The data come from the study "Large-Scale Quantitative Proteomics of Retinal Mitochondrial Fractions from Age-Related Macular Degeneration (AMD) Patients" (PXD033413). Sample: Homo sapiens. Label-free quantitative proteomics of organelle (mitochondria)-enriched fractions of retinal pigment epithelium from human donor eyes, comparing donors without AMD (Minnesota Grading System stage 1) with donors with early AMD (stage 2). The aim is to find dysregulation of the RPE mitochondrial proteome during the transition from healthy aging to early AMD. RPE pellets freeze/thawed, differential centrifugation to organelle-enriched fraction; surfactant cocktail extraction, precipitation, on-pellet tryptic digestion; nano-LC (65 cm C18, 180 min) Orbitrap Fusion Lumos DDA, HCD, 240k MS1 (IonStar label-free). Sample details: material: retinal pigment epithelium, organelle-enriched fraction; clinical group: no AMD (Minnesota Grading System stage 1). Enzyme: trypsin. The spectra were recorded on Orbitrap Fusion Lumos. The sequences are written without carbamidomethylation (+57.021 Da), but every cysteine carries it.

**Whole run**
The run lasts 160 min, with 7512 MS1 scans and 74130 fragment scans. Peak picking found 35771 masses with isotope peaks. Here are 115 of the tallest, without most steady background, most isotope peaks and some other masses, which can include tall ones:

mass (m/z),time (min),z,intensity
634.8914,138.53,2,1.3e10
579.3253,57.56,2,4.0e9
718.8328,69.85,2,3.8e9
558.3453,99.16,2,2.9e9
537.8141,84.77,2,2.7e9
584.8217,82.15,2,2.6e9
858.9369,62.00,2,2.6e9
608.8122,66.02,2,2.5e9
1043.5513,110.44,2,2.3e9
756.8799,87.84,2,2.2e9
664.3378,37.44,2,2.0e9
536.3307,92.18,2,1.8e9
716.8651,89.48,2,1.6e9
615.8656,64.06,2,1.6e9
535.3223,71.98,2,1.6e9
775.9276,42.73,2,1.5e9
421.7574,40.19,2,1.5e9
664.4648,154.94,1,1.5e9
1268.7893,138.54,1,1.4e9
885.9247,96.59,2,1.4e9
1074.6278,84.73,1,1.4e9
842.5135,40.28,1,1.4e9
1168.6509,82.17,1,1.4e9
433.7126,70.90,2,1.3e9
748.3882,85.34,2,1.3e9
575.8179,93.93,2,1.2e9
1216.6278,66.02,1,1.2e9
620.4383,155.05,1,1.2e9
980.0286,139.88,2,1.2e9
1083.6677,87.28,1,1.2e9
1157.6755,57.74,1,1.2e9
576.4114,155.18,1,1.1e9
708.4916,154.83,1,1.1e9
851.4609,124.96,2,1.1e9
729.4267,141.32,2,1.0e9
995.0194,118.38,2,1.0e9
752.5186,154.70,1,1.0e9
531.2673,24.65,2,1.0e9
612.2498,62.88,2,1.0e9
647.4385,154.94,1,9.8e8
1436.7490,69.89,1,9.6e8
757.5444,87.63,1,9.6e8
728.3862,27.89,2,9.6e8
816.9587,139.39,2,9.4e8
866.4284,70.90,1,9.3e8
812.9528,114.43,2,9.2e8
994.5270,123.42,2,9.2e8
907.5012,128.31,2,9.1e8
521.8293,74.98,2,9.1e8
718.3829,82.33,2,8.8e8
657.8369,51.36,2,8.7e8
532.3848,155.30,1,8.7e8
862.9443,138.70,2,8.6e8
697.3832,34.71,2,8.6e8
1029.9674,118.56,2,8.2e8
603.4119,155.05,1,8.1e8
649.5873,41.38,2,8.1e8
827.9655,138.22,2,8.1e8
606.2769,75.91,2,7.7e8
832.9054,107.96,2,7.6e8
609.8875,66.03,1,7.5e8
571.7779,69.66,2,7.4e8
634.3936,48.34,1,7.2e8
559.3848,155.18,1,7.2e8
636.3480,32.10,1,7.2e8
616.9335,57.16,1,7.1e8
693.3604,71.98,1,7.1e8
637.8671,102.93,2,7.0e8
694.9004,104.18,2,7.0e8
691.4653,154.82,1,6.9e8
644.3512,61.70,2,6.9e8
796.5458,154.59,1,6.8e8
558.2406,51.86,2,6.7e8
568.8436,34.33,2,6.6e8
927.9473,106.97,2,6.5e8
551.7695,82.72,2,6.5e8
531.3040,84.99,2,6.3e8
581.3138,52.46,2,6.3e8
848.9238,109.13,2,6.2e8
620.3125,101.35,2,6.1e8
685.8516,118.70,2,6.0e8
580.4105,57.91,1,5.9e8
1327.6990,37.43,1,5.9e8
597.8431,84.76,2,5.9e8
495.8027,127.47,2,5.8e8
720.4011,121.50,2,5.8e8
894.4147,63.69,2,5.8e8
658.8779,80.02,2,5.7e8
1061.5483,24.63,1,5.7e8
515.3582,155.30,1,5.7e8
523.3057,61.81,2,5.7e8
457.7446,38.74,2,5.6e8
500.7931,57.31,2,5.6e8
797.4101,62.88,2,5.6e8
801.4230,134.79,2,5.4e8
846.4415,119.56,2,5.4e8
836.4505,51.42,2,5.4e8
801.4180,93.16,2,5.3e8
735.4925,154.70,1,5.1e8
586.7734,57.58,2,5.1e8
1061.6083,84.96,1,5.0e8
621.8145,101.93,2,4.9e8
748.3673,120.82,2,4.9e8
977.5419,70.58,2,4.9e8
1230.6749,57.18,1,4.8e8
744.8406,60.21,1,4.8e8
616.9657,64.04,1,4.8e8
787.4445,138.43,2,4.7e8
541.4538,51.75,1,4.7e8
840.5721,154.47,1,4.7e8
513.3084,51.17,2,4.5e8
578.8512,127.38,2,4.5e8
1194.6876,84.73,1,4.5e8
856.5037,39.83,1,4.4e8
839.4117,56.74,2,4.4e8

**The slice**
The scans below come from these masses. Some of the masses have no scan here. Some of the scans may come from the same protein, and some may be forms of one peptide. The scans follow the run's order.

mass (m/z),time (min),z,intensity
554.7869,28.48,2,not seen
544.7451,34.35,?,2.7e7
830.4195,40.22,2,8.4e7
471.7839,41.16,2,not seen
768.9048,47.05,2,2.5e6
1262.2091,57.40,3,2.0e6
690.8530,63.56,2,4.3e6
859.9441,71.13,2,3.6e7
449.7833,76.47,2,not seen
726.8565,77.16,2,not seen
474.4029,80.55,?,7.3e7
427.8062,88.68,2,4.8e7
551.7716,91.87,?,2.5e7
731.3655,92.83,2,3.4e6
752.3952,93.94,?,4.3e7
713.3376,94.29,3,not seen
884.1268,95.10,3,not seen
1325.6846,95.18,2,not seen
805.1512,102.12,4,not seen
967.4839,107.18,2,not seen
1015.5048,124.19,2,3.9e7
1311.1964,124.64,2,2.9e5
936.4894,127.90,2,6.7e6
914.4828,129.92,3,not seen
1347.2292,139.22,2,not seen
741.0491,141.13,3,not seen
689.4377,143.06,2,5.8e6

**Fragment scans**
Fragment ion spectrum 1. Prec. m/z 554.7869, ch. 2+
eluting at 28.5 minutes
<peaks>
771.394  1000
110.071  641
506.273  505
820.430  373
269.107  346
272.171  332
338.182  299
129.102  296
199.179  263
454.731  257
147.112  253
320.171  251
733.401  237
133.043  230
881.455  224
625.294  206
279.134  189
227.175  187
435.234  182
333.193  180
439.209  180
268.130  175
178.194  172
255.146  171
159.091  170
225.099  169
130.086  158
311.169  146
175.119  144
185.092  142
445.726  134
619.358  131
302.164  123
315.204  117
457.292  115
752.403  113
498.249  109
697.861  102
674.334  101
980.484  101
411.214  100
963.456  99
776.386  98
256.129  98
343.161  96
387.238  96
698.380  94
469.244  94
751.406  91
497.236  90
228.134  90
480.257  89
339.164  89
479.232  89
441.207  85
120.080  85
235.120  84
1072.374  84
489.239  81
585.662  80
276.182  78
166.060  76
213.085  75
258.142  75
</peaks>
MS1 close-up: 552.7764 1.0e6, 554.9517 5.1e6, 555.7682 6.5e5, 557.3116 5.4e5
Peak labels:
  147.112 y1 +K
  333.193 y2 +W
  480.257 y3 +F
  674.334 y5 +GH
  771.394 y6 +P
  454.731 y7^2+ +H
  498.249 y8^2+ +S
  338.182 b3 +LSH
  435.234 b4 +P
  776.386 b7 +GHF
  129.102 y1-H2O
  130.086 y1-NH3
  489.239 y8-H2O^2+
  320.171 b3-H2O
  439.209 int(PGHF)
  110.071 imm H
  120.080 imm F
  159.091 imm W
Proposed peptide: LSHPGHFWK
Confidence: 0.99
Another precursor seems to contribute: AGCSNIAYPR (2+), giving y1 175.119, y2 272.171, y4 506.273, y5 619.358, y6 733.401, y7 820.430

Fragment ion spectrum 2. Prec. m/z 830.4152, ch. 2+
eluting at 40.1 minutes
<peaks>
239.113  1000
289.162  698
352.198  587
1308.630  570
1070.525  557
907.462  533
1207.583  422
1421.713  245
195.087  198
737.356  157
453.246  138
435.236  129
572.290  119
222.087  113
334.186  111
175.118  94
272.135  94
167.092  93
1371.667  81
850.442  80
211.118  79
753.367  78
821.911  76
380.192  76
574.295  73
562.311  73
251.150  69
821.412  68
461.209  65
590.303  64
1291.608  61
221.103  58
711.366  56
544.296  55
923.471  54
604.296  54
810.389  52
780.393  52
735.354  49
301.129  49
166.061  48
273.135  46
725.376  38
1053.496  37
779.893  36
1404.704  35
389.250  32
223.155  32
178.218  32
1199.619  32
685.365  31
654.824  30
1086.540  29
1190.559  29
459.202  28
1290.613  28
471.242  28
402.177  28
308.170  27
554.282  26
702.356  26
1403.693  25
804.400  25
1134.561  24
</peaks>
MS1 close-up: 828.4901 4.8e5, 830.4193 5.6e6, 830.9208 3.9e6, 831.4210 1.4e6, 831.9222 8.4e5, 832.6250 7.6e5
Peak labels:
  175.118 y1 +R
  289.162 y2 +N
  461.209 y4 +GD
  574.295 y5 +L
  737.356 y6 +Y
  850.442 y7 +I
  907.462 y8 +G
  1070.525 y9 +Y
  1207.583 y10 +H
  604.296 y10^2+
  1308.630 y11 +T
  654.824 y11^2+
  1421.713 y12 +L
  711.366 y12^2+
  779.893 y13^2+ +H
  239.113 b2 +TH
  352.198 b3 +L
  453.246 b4 +T
  590.303 b5 +H
  753.367 b6 +Y
  810.389 b7 +G
  923.471 b8 +I
  1086.540 b9 +Y
  1199.619 b10 +L
  1371.667 b12 +GD
  272.135 y2-NH3
  1053.496 y9-NH3
  1190.559 y10-NH3
  1290.613 y11-H2O
  1291.608 y11-NH3
  1403.693 y12-H2O
  702.356 y12-H2O^2+
  221.103 b2-H2O
  334.186 b3-H2O
  435.236 b4-H2O
  572.290 b5-H2O
  735.354 b6-H2O
  211.118 a2
  562.311 a5
  725.376 a6
  821.412 p-H2O^2+
  223.155 int(HL-CO)
  251.150 int(HL)
  273.135 int(HY-CO)
  301.129 int(HY)
  402.177 int(THY)
  780.393 y13^2+ isotope
  821.911 p-H2O^2+ isotope
  1404.704 y12-H2O isotope
Proposed peptide: THLTHYGIYLGDNR
Confidence: 0.99

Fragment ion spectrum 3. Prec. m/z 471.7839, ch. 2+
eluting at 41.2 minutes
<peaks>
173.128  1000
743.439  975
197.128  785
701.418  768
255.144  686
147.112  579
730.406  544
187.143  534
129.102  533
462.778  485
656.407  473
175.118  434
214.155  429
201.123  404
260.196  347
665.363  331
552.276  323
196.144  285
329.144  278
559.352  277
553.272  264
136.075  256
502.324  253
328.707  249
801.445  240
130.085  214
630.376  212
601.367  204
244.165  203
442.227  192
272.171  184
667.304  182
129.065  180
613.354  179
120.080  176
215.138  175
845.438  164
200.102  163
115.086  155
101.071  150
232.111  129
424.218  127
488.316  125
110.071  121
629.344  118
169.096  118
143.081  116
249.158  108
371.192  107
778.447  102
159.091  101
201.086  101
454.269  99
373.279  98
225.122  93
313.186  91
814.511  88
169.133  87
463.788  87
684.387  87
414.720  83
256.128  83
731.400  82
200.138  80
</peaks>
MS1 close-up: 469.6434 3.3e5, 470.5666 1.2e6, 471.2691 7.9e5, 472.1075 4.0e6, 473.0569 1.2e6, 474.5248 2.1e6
Peak labels:
  147.112 y1 +K
  260.196 y2 +I
  373.279 y3 +I
  502.324 y4 +E
  630.376 y5 +Q
  701.418 y6 +A
  814.511 y7 +I
  313.186 b3 +QIA
  129.102 y1-H2O
  130.085 y1-NH3
  613.354 y5-NH3
  684.387 y6-NH3
  225.122 b2-NH3
  424.218 b4-NH3
  552.276 b5-H2O
  665.363 b6-H2O
  778.447 b7-H2O
  101.071 a1
  214.155 a2
  462.778 p-H2O^2+
  329.144 int(AQE)
  371.192 int(QEI)
  442.227 int(IAQE)
Proposed peptide: QIAQEIIK
Confidence: 0.99

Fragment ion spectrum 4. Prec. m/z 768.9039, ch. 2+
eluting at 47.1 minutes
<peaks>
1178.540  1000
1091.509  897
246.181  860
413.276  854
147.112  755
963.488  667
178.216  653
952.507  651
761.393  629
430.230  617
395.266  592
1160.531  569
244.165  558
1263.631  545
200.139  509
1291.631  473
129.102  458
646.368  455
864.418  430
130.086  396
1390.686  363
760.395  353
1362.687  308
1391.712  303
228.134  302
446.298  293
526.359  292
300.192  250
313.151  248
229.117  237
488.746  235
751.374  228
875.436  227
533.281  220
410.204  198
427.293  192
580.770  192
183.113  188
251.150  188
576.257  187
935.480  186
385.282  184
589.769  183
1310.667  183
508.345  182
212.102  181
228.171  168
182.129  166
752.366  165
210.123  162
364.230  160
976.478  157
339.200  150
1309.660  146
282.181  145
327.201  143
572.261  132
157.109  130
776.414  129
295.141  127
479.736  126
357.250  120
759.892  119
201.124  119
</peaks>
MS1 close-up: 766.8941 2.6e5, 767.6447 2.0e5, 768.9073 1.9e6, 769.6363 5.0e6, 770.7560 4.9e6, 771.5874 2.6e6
Peak labels:
  147.112 y1 +K
  246.181 y2 +V
  446.298 y4 +SI
  776.414 y7 +NTD
  533.281 b4
  646.368 b5 +I
  761.393 b6 +D
  875.436 b7 +N
  976.478 b8 +T
  488.746 b8^2+
  1091.509 b9 +D
  1178.540 b10 +S
  589.769 b10^2+
  1291.631 b11 +I
  1390.686 b12 +V
  129.102 y1-H2O
  130.086 y1-NH3
  228.171 y2-H2O
  1362.687 y12-H2O
  479.736 b8-H2O^2+
  1160.531 b10-H2O
  580.770 b10-H2O^2+
  1263.631 a11
  759.892 p-H2O^2+
  760.395 p-NH3^2+
  183.113 int(SI-H2O)
  201.124 int(SI)
  229.117 int(ID)
  282.181 int(SIV-H2O)
  300.192 int(SIV)
Proposed peptide: RQTFIDNTDSIVK
Confidence: 0.99

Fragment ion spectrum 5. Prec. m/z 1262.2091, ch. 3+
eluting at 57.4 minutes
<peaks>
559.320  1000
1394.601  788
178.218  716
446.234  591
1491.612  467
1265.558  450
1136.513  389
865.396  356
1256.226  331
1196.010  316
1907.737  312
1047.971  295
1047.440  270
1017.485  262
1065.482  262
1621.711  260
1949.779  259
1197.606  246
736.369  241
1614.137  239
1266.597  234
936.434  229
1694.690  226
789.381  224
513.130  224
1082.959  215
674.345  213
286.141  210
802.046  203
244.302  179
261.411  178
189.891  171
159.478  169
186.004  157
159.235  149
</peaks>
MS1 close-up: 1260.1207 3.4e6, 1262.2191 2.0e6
Peak labels:
  446.234 y4
  559.320 y5 +L
  674.345 y6 +D
  789.381 y7 +D
  1017.485 y9 +EV
  1491.612 y13
  1907.737 y17
  286.141 b3 +ADV
  736.369 b7
  865.396 b8 +E
  936.434 b9 +A
  1065.482 b10 +E
  1136.513 b11 +A
  1265.558 b12 +E
  1394.601 b13 +E
  1196.010 b23-NH3^2+
Proposed peptide: ADVLEAHEAEAEEPEAGKSEAEDDEDEVDDLPSSR via the M+1 peak
Confidence: 0.90

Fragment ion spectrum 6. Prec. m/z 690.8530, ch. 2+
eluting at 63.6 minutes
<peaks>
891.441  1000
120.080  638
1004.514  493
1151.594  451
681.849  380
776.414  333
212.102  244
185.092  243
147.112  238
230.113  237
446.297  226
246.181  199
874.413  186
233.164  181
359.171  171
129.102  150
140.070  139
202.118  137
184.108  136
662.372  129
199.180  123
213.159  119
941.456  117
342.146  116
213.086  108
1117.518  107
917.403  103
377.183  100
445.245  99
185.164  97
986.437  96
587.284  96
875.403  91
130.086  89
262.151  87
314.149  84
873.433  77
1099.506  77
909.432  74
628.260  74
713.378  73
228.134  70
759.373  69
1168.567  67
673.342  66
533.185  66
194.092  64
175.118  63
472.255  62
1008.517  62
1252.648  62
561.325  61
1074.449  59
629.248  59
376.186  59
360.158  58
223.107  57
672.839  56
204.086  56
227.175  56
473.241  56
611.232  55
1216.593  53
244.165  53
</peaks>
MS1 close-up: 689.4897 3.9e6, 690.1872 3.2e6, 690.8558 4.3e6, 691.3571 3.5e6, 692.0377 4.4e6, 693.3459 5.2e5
Relative to scan 4, this peptide measures about 156.10 Da lighter. Shared peaks include that scan's y1, y2, y4 and y7. Moved by the same mass: that scan's b4 to 377.183 (b3 here).
Peak labels:
  147.112 y1 +K
  246.181 y2 +V
  446.297 y4 +SI
  561.325 y5 +D
  662.372 y6 +T
  776.414 y7 +N
  891.441 y8 +D
  1151.594 y10 +FI
  1252.648 y11 +T
  230.113 b2 +QT
  377.183 b3 +F
  129.102 y1-H2O
  130.086 y1-NH3
  873.433 y8-H2O
  874.413 y8-NH3
  212.102 b2-H2O
  213.086 b2-NH3
  359.171 b3-H2O
  360.158 b3-NH3
  472.255 b4-H2O
  473.241 b4-NH3
  587.284 b5-H2O
  917.403 b8-H2O
  1117.518 b10-H2O
  1216.593 b11-H2O
  202.118 a2
  681.849 p-H2O^2+
  185.164 int(IV-CO)
  213.159 int(IV)
  376.186 int(FID)
  120.080 imm F
Proposed peptide: QTFIDNTDSIVK
Confidence: 0.99

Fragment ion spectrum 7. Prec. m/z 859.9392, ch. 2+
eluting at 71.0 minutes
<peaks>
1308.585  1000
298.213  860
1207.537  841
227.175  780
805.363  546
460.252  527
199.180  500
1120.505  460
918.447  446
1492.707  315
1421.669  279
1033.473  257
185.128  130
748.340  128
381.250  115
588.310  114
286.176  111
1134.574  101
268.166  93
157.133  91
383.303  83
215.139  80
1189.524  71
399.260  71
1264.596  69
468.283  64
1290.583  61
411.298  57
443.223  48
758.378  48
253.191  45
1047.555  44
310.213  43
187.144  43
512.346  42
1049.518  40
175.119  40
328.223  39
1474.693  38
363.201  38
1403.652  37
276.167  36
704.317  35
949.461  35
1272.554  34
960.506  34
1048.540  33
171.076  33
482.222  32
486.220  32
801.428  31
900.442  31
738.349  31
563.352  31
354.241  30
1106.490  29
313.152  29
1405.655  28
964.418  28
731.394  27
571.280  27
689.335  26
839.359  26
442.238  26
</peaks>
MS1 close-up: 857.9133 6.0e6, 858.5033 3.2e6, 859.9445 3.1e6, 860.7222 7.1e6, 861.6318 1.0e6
Peak labels:
  276.167 y2 +RT
  363.201 y3 +S
  460.252 y4 +P
  588.310 y5 +Q
  748.340 y6 +C
  805.363 y7 +G
  918.447 y8 +L
  1033.473 y9 +D
  1120.505 y10 +S
  1207.537 y11 +S
  1308.585 y12 +T
  1421.669 y13 +L
  1492.707 y14 +A
  227.175 b2 +LL
  298.213 b3 +A
  411.298 b4 +L
  512.346 b5 +T
  801.428 b8 +SSD
  442.238 y4-H2O
  443.223 y4-NH3
  571.280 y5-NH3
  900.442 y8-H2O
  1189.524 y11-H2O
  1290.583 y12-H2O
  1403.652 y13-H2O
  1474.693 y14-H2O
  738.349 y14-NH3^2+
  199.180 a2
  383.303 a4
  157.133 int(LA-CO)
  185.128 int(LA)
  187.144 int(LT-CO)
  215.139 int(LT)
  268.166 int(ALT-H2O)
  286.176 int(ALT)
  313.152 int(QPS)
  399.260 int(LALT)
Proposed peptide: LLALTSSDLGCQPSRT
Confidence: 0.99

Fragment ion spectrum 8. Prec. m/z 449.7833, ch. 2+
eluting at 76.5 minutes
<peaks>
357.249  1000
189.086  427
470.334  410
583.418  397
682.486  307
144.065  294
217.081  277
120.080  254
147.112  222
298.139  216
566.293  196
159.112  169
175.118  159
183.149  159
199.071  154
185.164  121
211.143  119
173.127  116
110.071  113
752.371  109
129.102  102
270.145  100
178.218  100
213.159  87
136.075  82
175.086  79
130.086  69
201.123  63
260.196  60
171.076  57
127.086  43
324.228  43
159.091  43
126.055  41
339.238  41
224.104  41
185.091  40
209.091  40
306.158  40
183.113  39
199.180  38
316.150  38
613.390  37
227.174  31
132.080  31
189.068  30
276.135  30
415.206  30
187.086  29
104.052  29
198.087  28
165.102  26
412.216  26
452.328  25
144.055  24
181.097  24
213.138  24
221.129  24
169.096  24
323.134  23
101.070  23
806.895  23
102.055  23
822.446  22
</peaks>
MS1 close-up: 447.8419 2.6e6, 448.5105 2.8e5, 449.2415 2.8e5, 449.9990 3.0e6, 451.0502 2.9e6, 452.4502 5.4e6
Peak labels:
  147.112 y1 +K
  260.196 y2 +I
  357.249 y3 +P
  470.334 y4 +L
  583.418 y5 +I
  682.486 y6 +V
  217.081 b2 +DT
  316.150 b3 +V
  129.102 y1-H2O
  130.086 y1-NH3
  339.238 y3-H2O
  199.071 b2-H2O
  298.139 b3-H2O
  189.086 a2
  173.127 int(TV-CO)
  183.113 int(TV-H2O)
  183.149 int(LP-CO)
  185.164 int(VI-CO)
  199.180 int(IL-CO)
  201.123 int(TV)
  211.143 int(LP)
  213.159 int(VI)
  227.174 int(IL)
  324.228 int(ILP)
Proposed peptide: DTVILPIK
Confidence: 0.99

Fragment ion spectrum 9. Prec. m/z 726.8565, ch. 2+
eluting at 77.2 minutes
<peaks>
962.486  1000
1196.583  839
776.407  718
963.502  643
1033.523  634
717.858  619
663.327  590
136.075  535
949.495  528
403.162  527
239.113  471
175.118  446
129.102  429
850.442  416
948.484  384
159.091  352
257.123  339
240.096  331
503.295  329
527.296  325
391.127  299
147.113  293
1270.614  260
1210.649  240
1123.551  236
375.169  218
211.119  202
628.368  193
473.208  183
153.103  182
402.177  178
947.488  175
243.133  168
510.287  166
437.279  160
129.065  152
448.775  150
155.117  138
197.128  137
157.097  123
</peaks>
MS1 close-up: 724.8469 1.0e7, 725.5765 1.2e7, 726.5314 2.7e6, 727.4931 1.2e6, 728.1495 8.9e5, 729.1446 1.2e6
Peak labels:
  175.118 y1 +R
  503.295 y4 +SQL
  663.327 y5 +C
  776.407 y6 +L
  962.486 y7 +W
  1033.523 y8 +A
  1196.583 y9 +Y
  257.123 b2 +QQ
  239.113 b2-H2O
  240.096 b2-NH3
  402.177 b3-H2O
  403.162 b3-NH3
  473.208 b4-H2O
  717.858 p-H2O^2+
  136.075 imm Y
  159.091 imm W
Proposed peptide: QQYAWLCSQLR
Confidence: 0.99

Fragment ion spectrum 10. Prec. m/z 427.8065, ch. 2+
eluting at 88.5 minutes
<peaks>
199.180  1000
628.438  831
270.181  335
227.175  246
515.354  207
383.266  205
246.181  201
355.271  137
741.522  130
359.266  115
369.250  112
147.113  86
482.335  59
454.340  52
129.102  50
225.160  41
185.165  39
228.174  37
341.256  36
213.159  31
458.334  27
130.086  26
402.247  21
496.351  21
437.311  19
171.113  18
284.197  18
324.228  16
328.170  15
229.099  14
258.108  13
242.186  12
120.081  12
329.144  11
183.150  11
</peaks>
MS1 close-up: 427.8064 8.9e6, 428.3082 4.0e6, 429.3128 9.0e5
Peak labels:
  147.113 y1 +K
  246.181 y2 +V
  359.266 y3 +I
  458.334 y4 +V
  515.354 y5 +G
  628.438 y6 +L
  741.522 y7 +I
  227.175 b2 +LI
  496.351 b5 +LGV
  129.102 y1-H2O
  130.086 y1-NH3
  341.256 y3-H2O
  199.180 a2
  171.113 int(LG)
  185.165 int(VI-CO)
  213.159 int(VI)
  270.181 int(LGV)
  284.197 int(ILG)
  369.250 int(GVIV)
  383.266 int(ILGV)
Proposed peptide: LILGVIVK
Confidence: 0.99

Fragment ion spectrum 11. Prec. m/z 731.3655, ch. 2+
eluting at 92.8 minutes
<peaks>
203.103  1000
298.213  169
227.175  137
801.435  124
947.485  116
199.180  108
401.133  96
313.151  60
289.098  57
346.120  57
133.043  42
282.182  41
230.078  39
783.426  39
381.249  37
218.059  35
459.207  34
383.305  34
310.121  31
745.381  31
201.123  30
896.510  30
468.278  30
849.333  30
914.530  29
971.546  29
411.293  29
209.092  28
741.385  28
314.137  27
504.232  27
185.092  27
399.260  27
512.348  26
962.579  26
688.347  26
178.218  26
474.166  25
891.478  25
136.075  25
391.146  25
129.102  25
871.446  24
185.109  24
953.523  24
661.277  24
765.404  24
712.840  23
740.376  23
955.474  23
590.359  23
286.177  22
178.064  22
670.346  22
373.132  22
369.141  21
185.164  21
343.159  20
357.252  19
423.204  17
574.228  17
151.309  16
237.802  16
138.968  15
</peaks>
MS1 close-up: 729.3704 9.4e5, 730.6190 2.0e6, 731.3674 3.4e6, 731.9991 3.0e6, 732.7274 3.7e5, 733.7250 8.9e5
Against scan 7, the neutral mass is about 257.15 Da lighter. The peaks in common include scan 7's b2, b3, b4, b5 and b8. Shifted by that mass: that scan's y4 to 203.103 (y2 here).
Peak labels:
  203.103 y2 +PS
  227.175 b2 +LL
  298.213 b3 +A
  411.293 b4 +L
  512.348 b5 +T
  801.435 b8 +SSD
  914.530 b9 +L
  971.546 b10 +G
  185.092 y2-H2O
  313.151 y3-H2O
  314.137 y3-NH3
  474.166 y4-NH3
  783.426 b8-H2O
  896.510 b9-H2O
  953.523 b10-H2O
  199.180 a2
  383.305 a4
  218.059 int(GC)
  286.177 int(ALT)
  289.098 int(CQ)
  346.120 int(GCQ)
  391.146 int(TSSD)
  399.260 int(LALT)
  133.043 imm C(cam)
Proposed peptide: LLALTSSDLGCQPS
Confidence: 0.99

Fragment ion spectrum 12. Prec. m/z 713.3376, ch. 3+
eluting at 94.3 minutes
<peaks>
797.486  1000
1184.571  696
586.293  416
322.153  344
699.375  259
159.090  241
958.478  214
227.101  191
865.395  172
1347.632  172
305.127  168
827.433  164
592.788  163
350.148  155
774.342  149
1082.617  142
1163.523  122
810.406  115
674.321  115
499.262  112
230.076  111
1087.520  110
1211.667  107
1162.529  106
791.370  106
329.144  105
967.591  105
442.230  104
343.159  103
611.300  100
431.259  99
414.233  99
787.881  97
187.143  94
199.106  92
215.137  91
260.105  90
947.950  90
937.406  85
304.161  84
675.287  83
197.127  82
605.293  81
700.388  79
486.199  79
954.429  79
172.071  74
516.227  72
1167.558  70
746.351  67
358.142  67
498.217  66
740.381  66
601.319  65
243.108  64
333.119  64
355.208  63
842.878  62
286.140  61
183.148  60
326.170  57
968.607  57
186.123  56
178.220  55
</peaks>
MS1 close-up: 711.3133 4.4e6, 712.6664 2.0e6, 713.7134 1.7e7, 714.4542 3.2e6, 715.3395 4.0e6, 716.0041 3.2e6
Peak labels:
  355.208 y3 +HAK
  499.262 y5 +GS
  586.293 y6 +S
  699.375 y7 +I
  827.433 y8 +Q
  958.478 y9 +M
  1087.520 y10 +E
  1184.571 y11 +P
  592.788 y11^2+
  1347.632 y12 +Y
  674.321 y12^2+
  350.148 b2 +WY
  791.370 b6
  954.429 b7 +Y
  810.406 y8-NH3
  774.342 b6-NH3
  937.406 b7-NH3
  322.153 a2
  199.106 int(PE-CO)
  227.101 int(PE)
  230.076 int(DN)
  260.105 int(MQ)
  329.144 int(DNV)
  343.159 int(LDN)
  358.142 int(PEM)
  442.230 int(LDNV)
  486.199 int(PEMQ)
  159.090 imm W
Proposed peptide: WYLDNVYPEMQISGSHAK
Confidence: 0.99

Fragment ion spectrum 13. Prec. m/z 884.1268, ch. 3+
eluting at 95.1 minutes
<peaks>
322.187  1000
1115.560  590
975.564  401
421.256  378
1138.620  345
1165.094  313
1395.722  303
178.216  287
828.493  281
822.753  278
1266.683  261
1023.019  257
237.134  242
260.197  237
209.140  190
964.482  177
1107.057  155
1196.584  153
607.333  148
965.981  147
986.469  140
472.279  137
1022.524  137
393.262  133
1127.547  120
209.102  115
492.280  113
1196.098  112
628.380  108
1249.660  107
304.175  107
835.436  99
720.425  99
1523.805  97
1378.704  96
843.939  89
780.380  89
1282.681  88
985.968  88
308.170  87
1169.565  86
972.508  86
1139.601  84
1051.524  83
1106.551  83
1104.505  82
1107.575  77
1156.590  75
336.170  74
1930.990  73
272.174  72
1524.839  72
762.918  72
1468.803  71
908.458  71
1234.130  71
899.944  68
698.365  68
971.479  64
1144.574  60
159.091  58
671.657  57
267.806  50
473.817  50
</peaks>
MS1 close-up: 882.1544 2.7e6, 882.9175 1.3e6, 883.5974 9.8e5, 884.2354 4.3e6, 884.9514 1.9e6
Peak labels:
  260.197 y2 +LK
  472.279 y4 +PD
  628.380 y5 +R
  828.493 y7 +SL
  975.564 y8 +F
  1138.620 y9 +Y
  1266.683 y10 +Q
  1395.722 y11 +E
  698.365 y11^2+
  1523.805 y12 +K
  843.939 y13^2+ +Y
  908.458 y14^2+ +E
  965.981 y15^2+ +D
  1022.524 y16^2+ +L
  1115.560 y17^2+ +W
  1165.094 y18^2+ +V
  822.753 y19^3+ +H
  322.187 b3 +LAH
  421.256 b4 +V
  607.333 b5 +W
  304.175 b5^2+
  720.425 b6 +L
  835.436 b7 +D
  964.482 b8 +E
  1127.547 b9 +Y
  1196.098 b19^2+
  1249.660 y10-NH3
  1378.704 y11-NH3
  899.944 y14-NH3^2+
  1106.551 y17-H2O^2+
  1107.057 y17-NH3^2+
  1156.590 y18-NH3^2+
  393.262 a4
  209.102 int(AH)
  209.140 int(HV-CO)
  237.134 int(HV)
  308.170 int(AHV)
  159.091 imm W
  1023.019 y16^2+ isotope
Proposed peptide: LAHVWLDEYKEQYFSLRPDLK
Confidence: 0.99

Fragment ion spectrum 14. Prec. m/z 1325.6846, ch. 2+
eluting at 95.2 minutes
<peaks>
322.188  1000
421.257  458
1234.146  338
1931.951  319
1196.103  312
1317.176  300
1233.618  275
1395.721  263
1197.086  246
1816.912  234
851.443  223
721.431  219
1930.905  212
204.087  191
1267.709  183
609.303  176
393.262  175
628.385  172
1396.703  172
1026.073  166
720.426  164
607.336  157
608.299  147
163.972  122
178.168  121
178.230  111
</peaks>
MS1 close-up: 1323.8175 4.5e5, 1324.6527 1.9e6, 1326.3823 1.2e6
Same neutral mass as scan 13, in a different charge state and at about the same time. Shared peaks include that scan's b3, b4, b5, b6, b19^2+, y5 and y11.
Peak labels:
  628.385 y5
  1395.721 y11
  1233.618 y19^2+
  322.188 b3 +LAH
  421.257 b4 +V
  607.336 b5 +W
  720.426 b6 +L
  1196.103 b19^2+
  393.262 a4
  1317.176 p-NH3^2+
Proposed peptide: LAHVWLDEYKEQYFSLRPDLK
Confidence: 0.90

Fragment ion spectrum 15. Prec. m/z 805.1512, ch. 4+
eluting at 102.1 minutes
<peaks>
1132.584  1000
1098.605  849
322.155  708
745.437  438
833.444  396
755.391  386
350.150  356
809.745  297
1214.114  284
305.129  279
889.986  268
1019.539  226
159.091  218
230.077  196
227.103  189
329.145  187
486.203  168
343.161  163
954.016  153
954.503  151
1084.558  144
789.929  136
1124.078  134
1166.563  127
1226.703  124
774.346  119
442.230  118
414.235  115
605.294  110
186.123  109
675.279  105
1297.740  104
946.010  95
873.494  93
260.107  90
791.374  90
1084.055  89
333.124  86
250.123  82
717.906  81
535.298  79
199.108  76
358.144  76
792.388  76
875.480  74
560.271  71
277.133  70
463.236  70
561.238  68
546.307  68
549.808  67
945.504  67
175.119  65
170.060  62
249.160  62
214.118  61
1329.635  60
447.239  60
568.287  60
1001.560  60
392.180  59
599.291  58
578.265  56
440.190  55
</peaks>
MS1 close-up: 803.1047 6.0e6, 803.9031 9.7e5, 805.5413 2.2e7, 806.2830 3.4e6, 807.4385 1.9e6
Against scan 12, this peptide measures about 1079.58 Da heavier. Shared peaks include that scan's b2 and b6. Shifted by that mass, divided by the ion's charge: scan 12's y11^2+ to 1132.584 (y20^2+ here), y12^2+ to 1214.114 (y21^2+ here).
Peak labels:
  175.119 y1 +R
  535.298 y4 +FVN
  745.437 y6 +PI
  873.494 y7 +Q
  1001.560 y8 +Q
  1098.605 y9 +P
  549.808 y9^2+
  1226.703 y10 +K
  1297.740 y11 +A
  717.906 y12^2+ +H
  789.929 y14^2+ +GS
  833.444 y15^2+ +S
  889.986 y16^2+ +I
  954.016 y17^2+ +Q
  1019.539 y18^2+ +M
  1084.055 y19^2+ +E
  1132.584 y20^2+ +P
  755.391 y20^3+
  1214.114 y21^2+ +Y
  809.745 y21^3+
  350.150 b2 +WY
  463.236 b3 +L
  578.265 b4 +D
  791.374 b6 +NV
  945.504 y17-NH3^2+
  1124.078 y20-NH3^2+
  675.279 b5-NH3
  774.346 b6-NH3
  322.155 a2
  186.123 int(NV-CO)
  199.108 int(PE-CO)
  214.118 int(NV)
  227.103 int(PE)
  230.077 int(DN)
  260.107 int(MQ)
  329.145 int(DNV)
  343.161 int(LDN)
  358.144 int(PEM)
  392.180 int(YLD)
  442.230 int(LDNV)
  486.203 int(PEMQ)
  159.091 imm W
  946.010 y17-NH3^2+ isotope
  1084.558 y19^2+ isotope
Proposed peptide: WYLDNVYPEMQISGSHAKPQQPIFVNR
Confidence: 0.99

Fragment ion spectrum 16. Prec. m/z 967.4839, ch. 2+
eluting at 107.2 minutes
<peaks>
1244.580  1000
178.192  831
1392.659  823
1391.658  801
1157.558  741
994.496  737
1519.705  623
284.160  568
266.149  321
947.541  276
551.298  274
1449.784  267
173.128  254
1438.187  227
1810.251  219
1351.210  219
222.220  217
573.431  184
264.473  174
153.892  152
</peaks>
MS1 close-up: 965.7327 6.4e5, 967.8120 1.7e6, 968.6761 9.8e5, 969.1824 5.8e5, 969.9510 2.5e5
Peak labels:
  551.298 y4
  994.496 y8
  1157.558 y9 +Y
  1244.580 y10 +S
  1391.658 y11 +F
  1519.705 y12 +Q
  284.160 b3-H2O
  1392.659 y11 isotope
Proposed peptide: LTSIQFSYNTDITQFR
Confidence: 0.90

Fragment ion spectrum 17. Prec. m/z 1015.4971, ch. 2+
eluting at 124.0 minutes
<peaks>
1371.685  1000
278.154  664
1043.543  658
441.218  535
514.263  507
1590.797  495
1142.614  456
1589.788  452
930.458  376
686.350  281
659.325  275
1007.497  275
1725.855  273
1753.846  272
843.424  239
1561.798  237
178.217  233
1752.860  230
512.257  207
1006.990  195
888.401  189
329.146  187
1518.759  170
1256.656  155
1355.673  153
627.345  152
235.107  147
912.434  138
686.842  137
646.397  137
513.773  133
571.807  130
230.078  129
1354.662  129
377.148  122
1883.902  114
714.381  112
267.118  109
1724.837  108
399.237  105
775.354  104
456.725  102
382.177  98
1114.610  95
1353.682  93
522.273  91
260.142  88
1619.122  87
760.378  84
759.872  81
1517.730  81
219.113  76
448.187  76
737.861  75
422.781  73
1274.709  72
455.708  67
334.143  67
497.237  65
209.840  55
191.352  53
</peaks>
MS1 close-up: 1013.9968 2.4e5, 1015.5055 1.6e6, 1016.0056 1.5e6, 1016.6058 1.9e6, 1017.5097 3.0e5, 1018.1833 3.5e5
Peak labels:
  278.154 y2 +MK
  441.218 y3 +Y
  512.257 y4 +A
  659.325 y5 +F
  888.401 y7 +ND
  399.237 b3 +RLE
  514.263 b4 +D
  627.345 b5 +L
  714.381 b6 +S
  843.424 b7 +E
  930.458 b8 +S
  1043.543 b9 +I
  522.273 b9^2+
  1142.614 b10 +V
  571.807 b10^2+
  1256.656 b11 +N
  1371.685 b12 +D
  686.350 b12^2+
  1518.759 b13 +F
  759.872 b13^2+
  1589.788 b14 +A
  1752.860 b15 +Y
  1883.902 b16 +M
  260.142 y2-H2O
  497.237 b4-NH3
  456.725 b8-H2O^2+
  1353.682 b12-H2O
  1354.662 b12-NH3
  1114.610 a10
  1561.798 a14
  1006.990 p-NH3^2+
  219.113 int(FA)
  230.078 int(ND)
  235.107 int(AY)
  329.146 int(VND)
  334.143 int(DFA)
  377.148 int(NDF)
  382.177 int(FAY)
  448.187 int(NDFA)
  760.378 b13^2+ isotope
  1007.497 p-NH3^2+ isotope
  1355.673 b12-NH3 isotope
  1590.797 b14 isotope
Proposed peptide: RLEDLSESIVNDFAYMK
Confidence: 0.99

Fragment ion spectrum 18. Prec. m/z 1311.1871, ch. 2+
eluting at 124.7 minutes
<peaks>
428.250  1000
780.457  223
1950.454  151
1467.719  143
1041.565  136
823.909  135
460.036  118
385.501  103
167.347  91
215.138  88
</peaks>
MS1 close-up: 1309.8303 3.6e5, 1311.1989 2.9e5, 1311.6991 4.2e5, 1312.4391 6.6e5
Peak labels:
  428.250 y4
  780.457 y8
  1467.719 y14
  1041.565 b10
Proposed peptide: VASSVEQLNIIEDEVSQPLAAPPSK
Confidence: 0.60
Could also be: another sequence or form (confidence 0.40)

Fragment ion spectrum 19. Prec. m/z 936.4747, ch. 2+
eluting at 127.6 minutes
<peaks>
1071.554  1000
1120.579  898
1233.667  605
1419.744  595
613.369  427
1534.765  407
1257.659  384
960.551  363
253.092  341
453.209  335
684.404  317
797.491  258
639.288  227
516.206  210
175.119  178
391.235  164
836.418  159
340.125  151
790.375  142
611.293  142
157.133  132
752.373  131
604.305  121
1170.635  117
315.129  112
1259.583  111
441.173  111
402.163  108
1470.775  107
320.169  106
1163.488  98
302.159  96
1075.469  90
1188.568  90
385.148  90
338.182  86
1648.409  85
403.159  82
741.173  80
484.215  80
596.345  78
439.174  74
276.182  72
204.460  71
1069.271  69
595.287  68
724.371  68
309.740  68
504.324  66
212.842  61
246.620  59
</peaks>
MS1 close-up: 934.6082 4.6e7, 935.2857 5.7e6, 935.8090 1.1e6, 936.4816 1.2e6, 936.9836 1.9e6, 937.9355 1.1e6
Peak labels:
  175.119 y1 +R
  613.369 y5
  684.404 y6 +A
  797.491 y7 +L
  960.551 y8 +Y
  1120.579 y9 +C
  1233.667 y10 +L
  1419.744 y11 +W
  1534.765 y12 +D
  836.418 y13^2+ +H
  338.182 b3 +LSH
  453.209 b4 +D
  639.288 b5 +W
  752.373 b6 +L
  1075.469 b8 +CY
  1259.583 b10 +LA
  596.345 y5-NH3
  320.169 b3-H2O
  611.293 a5
  253.092 int(HD)
  340.125 int(SHD)
  439.174 int(HDW)
Proposed peptide: LSHDWLCYLAPEIVR
Confidence: 0.99

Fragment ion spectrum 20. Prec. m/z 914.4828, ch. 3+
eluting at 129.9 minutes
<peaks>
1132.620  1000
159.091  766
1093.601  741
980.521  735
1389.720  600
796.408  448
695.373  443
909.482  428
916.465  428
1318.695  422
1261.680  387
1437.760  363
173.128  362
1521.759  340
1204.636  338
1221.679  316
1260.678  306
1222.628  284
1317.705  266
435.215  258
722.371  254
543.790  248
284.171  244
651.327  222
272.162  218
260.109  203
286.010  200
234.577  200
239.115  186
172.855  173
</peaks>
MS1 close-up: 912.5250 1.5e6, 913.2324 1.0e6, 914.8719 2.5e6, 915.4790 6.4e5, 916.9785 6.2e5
Peak labels:
  284.171 y2 +HK
  796.408 y6
  909.482 y7 +L
  980.521 y8 +A
  1093.601 y9 +L
  1221.679 y10 +Q
  272.162 b3 +SLA
  435.215 b4 +Y
  722.371 b6 +MR
  1132.620 b10
  1318.695 b11 +W
  1389.720 b12 +A
  695.373 b12^2+
  651.327 y5-NH3
  1204.636 y10-NH3
  173.128 a2
  159.091 imm W
Proposed peptide: SLAYMRPLSIWAMQLALQQQQHK
Confidence: 0.99

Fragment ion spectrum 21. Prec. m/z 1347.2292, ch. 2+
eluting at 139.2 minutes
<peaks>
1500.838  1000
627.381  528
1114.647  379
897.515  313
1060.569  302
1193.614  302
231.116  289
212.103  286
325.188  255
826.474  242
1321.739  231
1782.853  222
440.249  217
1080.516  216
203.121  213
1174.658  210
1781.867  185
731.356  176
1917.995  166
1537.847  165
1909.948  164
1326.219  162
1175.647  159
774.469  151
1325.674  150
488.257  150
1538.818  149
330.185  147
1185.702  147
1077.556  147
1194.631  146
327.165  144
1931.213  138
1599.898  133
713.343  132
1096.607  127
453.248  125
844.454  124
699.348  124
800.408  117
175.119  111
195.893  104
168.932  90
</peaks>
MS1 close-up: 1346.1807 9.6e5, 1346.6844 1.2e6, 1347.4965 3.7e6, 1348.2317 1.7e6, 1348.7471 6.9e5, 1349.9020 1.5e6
Peak labels:
  774.469 y7
  1114.647 y11
  1500.838 y15
  1599.898 y16 +V
  440.249 b5
  844.454 b9
  1193.614 b12 +SYV
  327.165 int(PTAG)
Proposed peptide: IPTAGIYGASYVPFAAPATATIATLQK
Confidence: 0.90

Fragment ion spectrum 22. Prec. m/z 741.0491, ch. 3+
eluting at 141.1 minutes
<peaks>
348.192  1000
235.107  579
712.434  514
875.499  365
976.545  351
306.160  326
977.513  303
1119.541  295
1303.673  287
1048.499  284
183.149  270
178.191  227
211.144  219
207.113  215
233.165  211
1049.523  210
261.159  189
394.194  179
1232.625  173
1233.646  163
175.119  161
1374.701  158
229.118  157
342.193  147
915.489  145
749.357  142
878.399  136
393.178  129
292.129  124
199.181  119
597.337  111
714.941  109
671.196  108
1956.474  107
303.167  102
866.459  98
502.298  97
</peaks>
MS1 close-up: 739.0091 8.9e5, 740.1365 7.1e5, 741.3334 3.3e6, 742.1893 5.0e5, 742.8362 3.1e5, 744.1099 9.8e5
Peak labels:
  175.119 y1 +R
  306.160 y2 +M
  749.357 y6
  878.399 y7 +E
  1048.499 y9 +AV
  1119.541 y10 +A
  1232.625 y11 +L
  1303.673 y12 +A
  1374.701 y13 +A
  866.459 y16^2+ +IML
  292.129 b3 +AGY
  393.178 b4 +T
Proposed peptide: AGYTPIMLAALAAVEAEKDMR
Confidence: 0.99

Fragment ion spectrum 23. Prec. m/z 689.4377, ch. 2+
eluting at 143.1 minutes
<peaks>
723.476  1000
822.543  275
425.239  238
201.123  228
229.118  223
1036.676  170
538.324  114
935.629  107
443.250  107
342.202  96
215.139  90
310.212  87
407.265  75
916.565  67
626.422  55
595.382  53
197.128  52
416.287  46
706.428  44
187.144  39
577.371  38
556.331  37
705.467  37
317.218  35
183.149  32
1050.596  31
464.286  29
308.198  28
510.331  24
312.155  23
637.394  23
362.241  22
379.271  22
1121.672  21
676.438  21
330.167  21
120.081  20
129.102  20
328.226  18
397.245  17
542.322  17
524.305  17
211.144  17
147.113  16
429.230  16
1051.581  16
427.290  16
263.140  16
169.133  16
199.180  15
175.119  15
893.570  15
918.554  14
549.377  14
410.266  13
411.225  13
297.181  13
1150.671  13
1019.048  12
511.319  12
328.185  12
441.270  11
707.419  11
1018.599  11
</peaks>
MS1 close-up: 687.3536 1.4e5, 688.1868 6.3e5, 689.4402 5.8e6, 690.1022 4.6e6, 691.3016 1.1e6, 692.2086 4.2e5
Peak labels:
  147.113 y1 +K
  317.218 y3 +GL
  416.287 y4 +V
  626.422 y6 +PL
  723.476 y7 +P
  362.241 y7^2+
  822.543 y8 +V
  935.629 y9 +L
  1036.676 y10 +T
  229.118 b2 +DL
  342.202 b3 +L
  443.250 b4 +T
  556.331 b5 +L
  129.102 y1-H2O
  510.331 y10-NH3^2+
  425.239 b4-H2O
  538.324 b5-H2O
  637.394 b6-H2O
  201.123 a2
  169.133 int(VP-CO)
  183.149 int(PL-CO)
  187.144 int(LT-CO)
  197.128 int(VP)
  211.144 int(PL)
  215.139 int(LT)
  308.198 int(PPL)
  310.212 int(LVP)
  407.265 int(LVPP)
  427.290 int(LTLV)
  464.286 int(PPLVG)
  577.371 int(PPLVGL)
Proposed peptide: DLLTLVPPLVGLK
Confidence: 0.99

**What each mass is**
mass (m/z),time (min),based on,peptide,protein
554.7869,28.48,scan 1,LSHPGHFWK,KSR1 (or a close relative)
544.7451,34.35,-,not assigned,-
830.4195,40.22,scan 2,THLTHYGIYLGDNR,LRAT
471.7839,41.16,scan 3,QIAQEIIK,KSR1
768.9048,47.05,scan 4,RQTFIDNTDSIVK,IQGAP2
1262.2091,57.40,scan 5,ADVLEAHEAEAEEPEAGKSEAEDDEDEVDDLPSSR via the M+1 peak,KSR1
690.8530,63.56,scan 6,QTFIDNTDSIVK,IQGAP2
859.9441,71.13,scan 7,LLALTSSDLGCQPSRT,TMEM192
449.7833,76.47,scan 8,DTVILPIK,ATAD1
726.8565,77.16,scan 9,QQYAWLCSQLR,METTL13
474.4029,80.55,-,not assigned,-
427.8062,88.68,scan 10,LILGVIVK,LRAT
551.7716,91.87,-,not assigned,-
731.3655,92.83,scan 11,LLALTSSDLGCQPS,TMEM192
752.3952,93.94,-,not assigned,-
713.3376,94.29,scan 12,WYLDNVYPEMQISGSHAK,GALNT11
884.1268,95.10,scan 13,LAHVWLDEYKEQYFSLRPDLK,GALNT11
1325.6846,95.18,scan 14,LAHVWLDEYKEQYFSLRPDLK,GALNT11
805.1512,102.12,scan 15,WYLDNVYPEMQISGSHAKPQQPIFVNR,GALNT11
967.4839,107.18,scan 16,LTSIQFSYNTDITQFR,PIGN
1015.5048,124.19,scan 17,RLEDLSESIVNDFAYMK,TMED10
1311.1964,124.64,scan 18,VASSVEQLNIIEDEVSQPLAAPPSK (uncertain),"PITPNM2, if the peptide is right"
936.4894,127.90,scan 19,LSHDWLCYLAPEIVR,KSR1
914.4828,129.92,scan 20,SLAYMRPLSIWAMQLALQQQQHK,GBA2
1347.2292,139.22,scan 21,IPTAGIYGASYVPFAAPATATIATLQK,RBM47
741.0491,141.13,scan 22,AGYTPIMLAALAAVEAEKDMR,KANK1
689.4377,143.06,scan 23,DLLTLVPPLVGLK,SLC41A3

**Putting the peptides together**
- Scans 1, 3, 5 and 19: 4 peptides of Kinase suppressor of Ras 1 (KSR1, Q8IVT5). These scans cover residues 551-585, 712-719, 771-785 and 887-895 of its 923 residues. 1 of the peptides could also come from a close relative.
- Scans 2 and 10: 2 peptides of Lecithin retinol acyltransferase (LRAT, O95237). These scans cover residues 56-69 and 97-104 of its 230 residues.
- Scans 4 and 6: 2 peptides of Ras GTPase-activating-like protein IQGAP2 (IQGAP2, Q13576). These scans cover residues 714-726 of its 1575 residues.
- Scans 7 and 11: 2 peptides of Transmembrane protein 192 (TMEM192, Q8IY95). These scans cover residues 256-271 of its 271 residues.
- Scans 12, 13, 14 and 15: 3 peptides of Polypeptide N-acetylgalactosaminyltransferase 11 (GALNT11, Q8NCW6). These scans cover residues 402-422 and 446-472 of its 608 residues.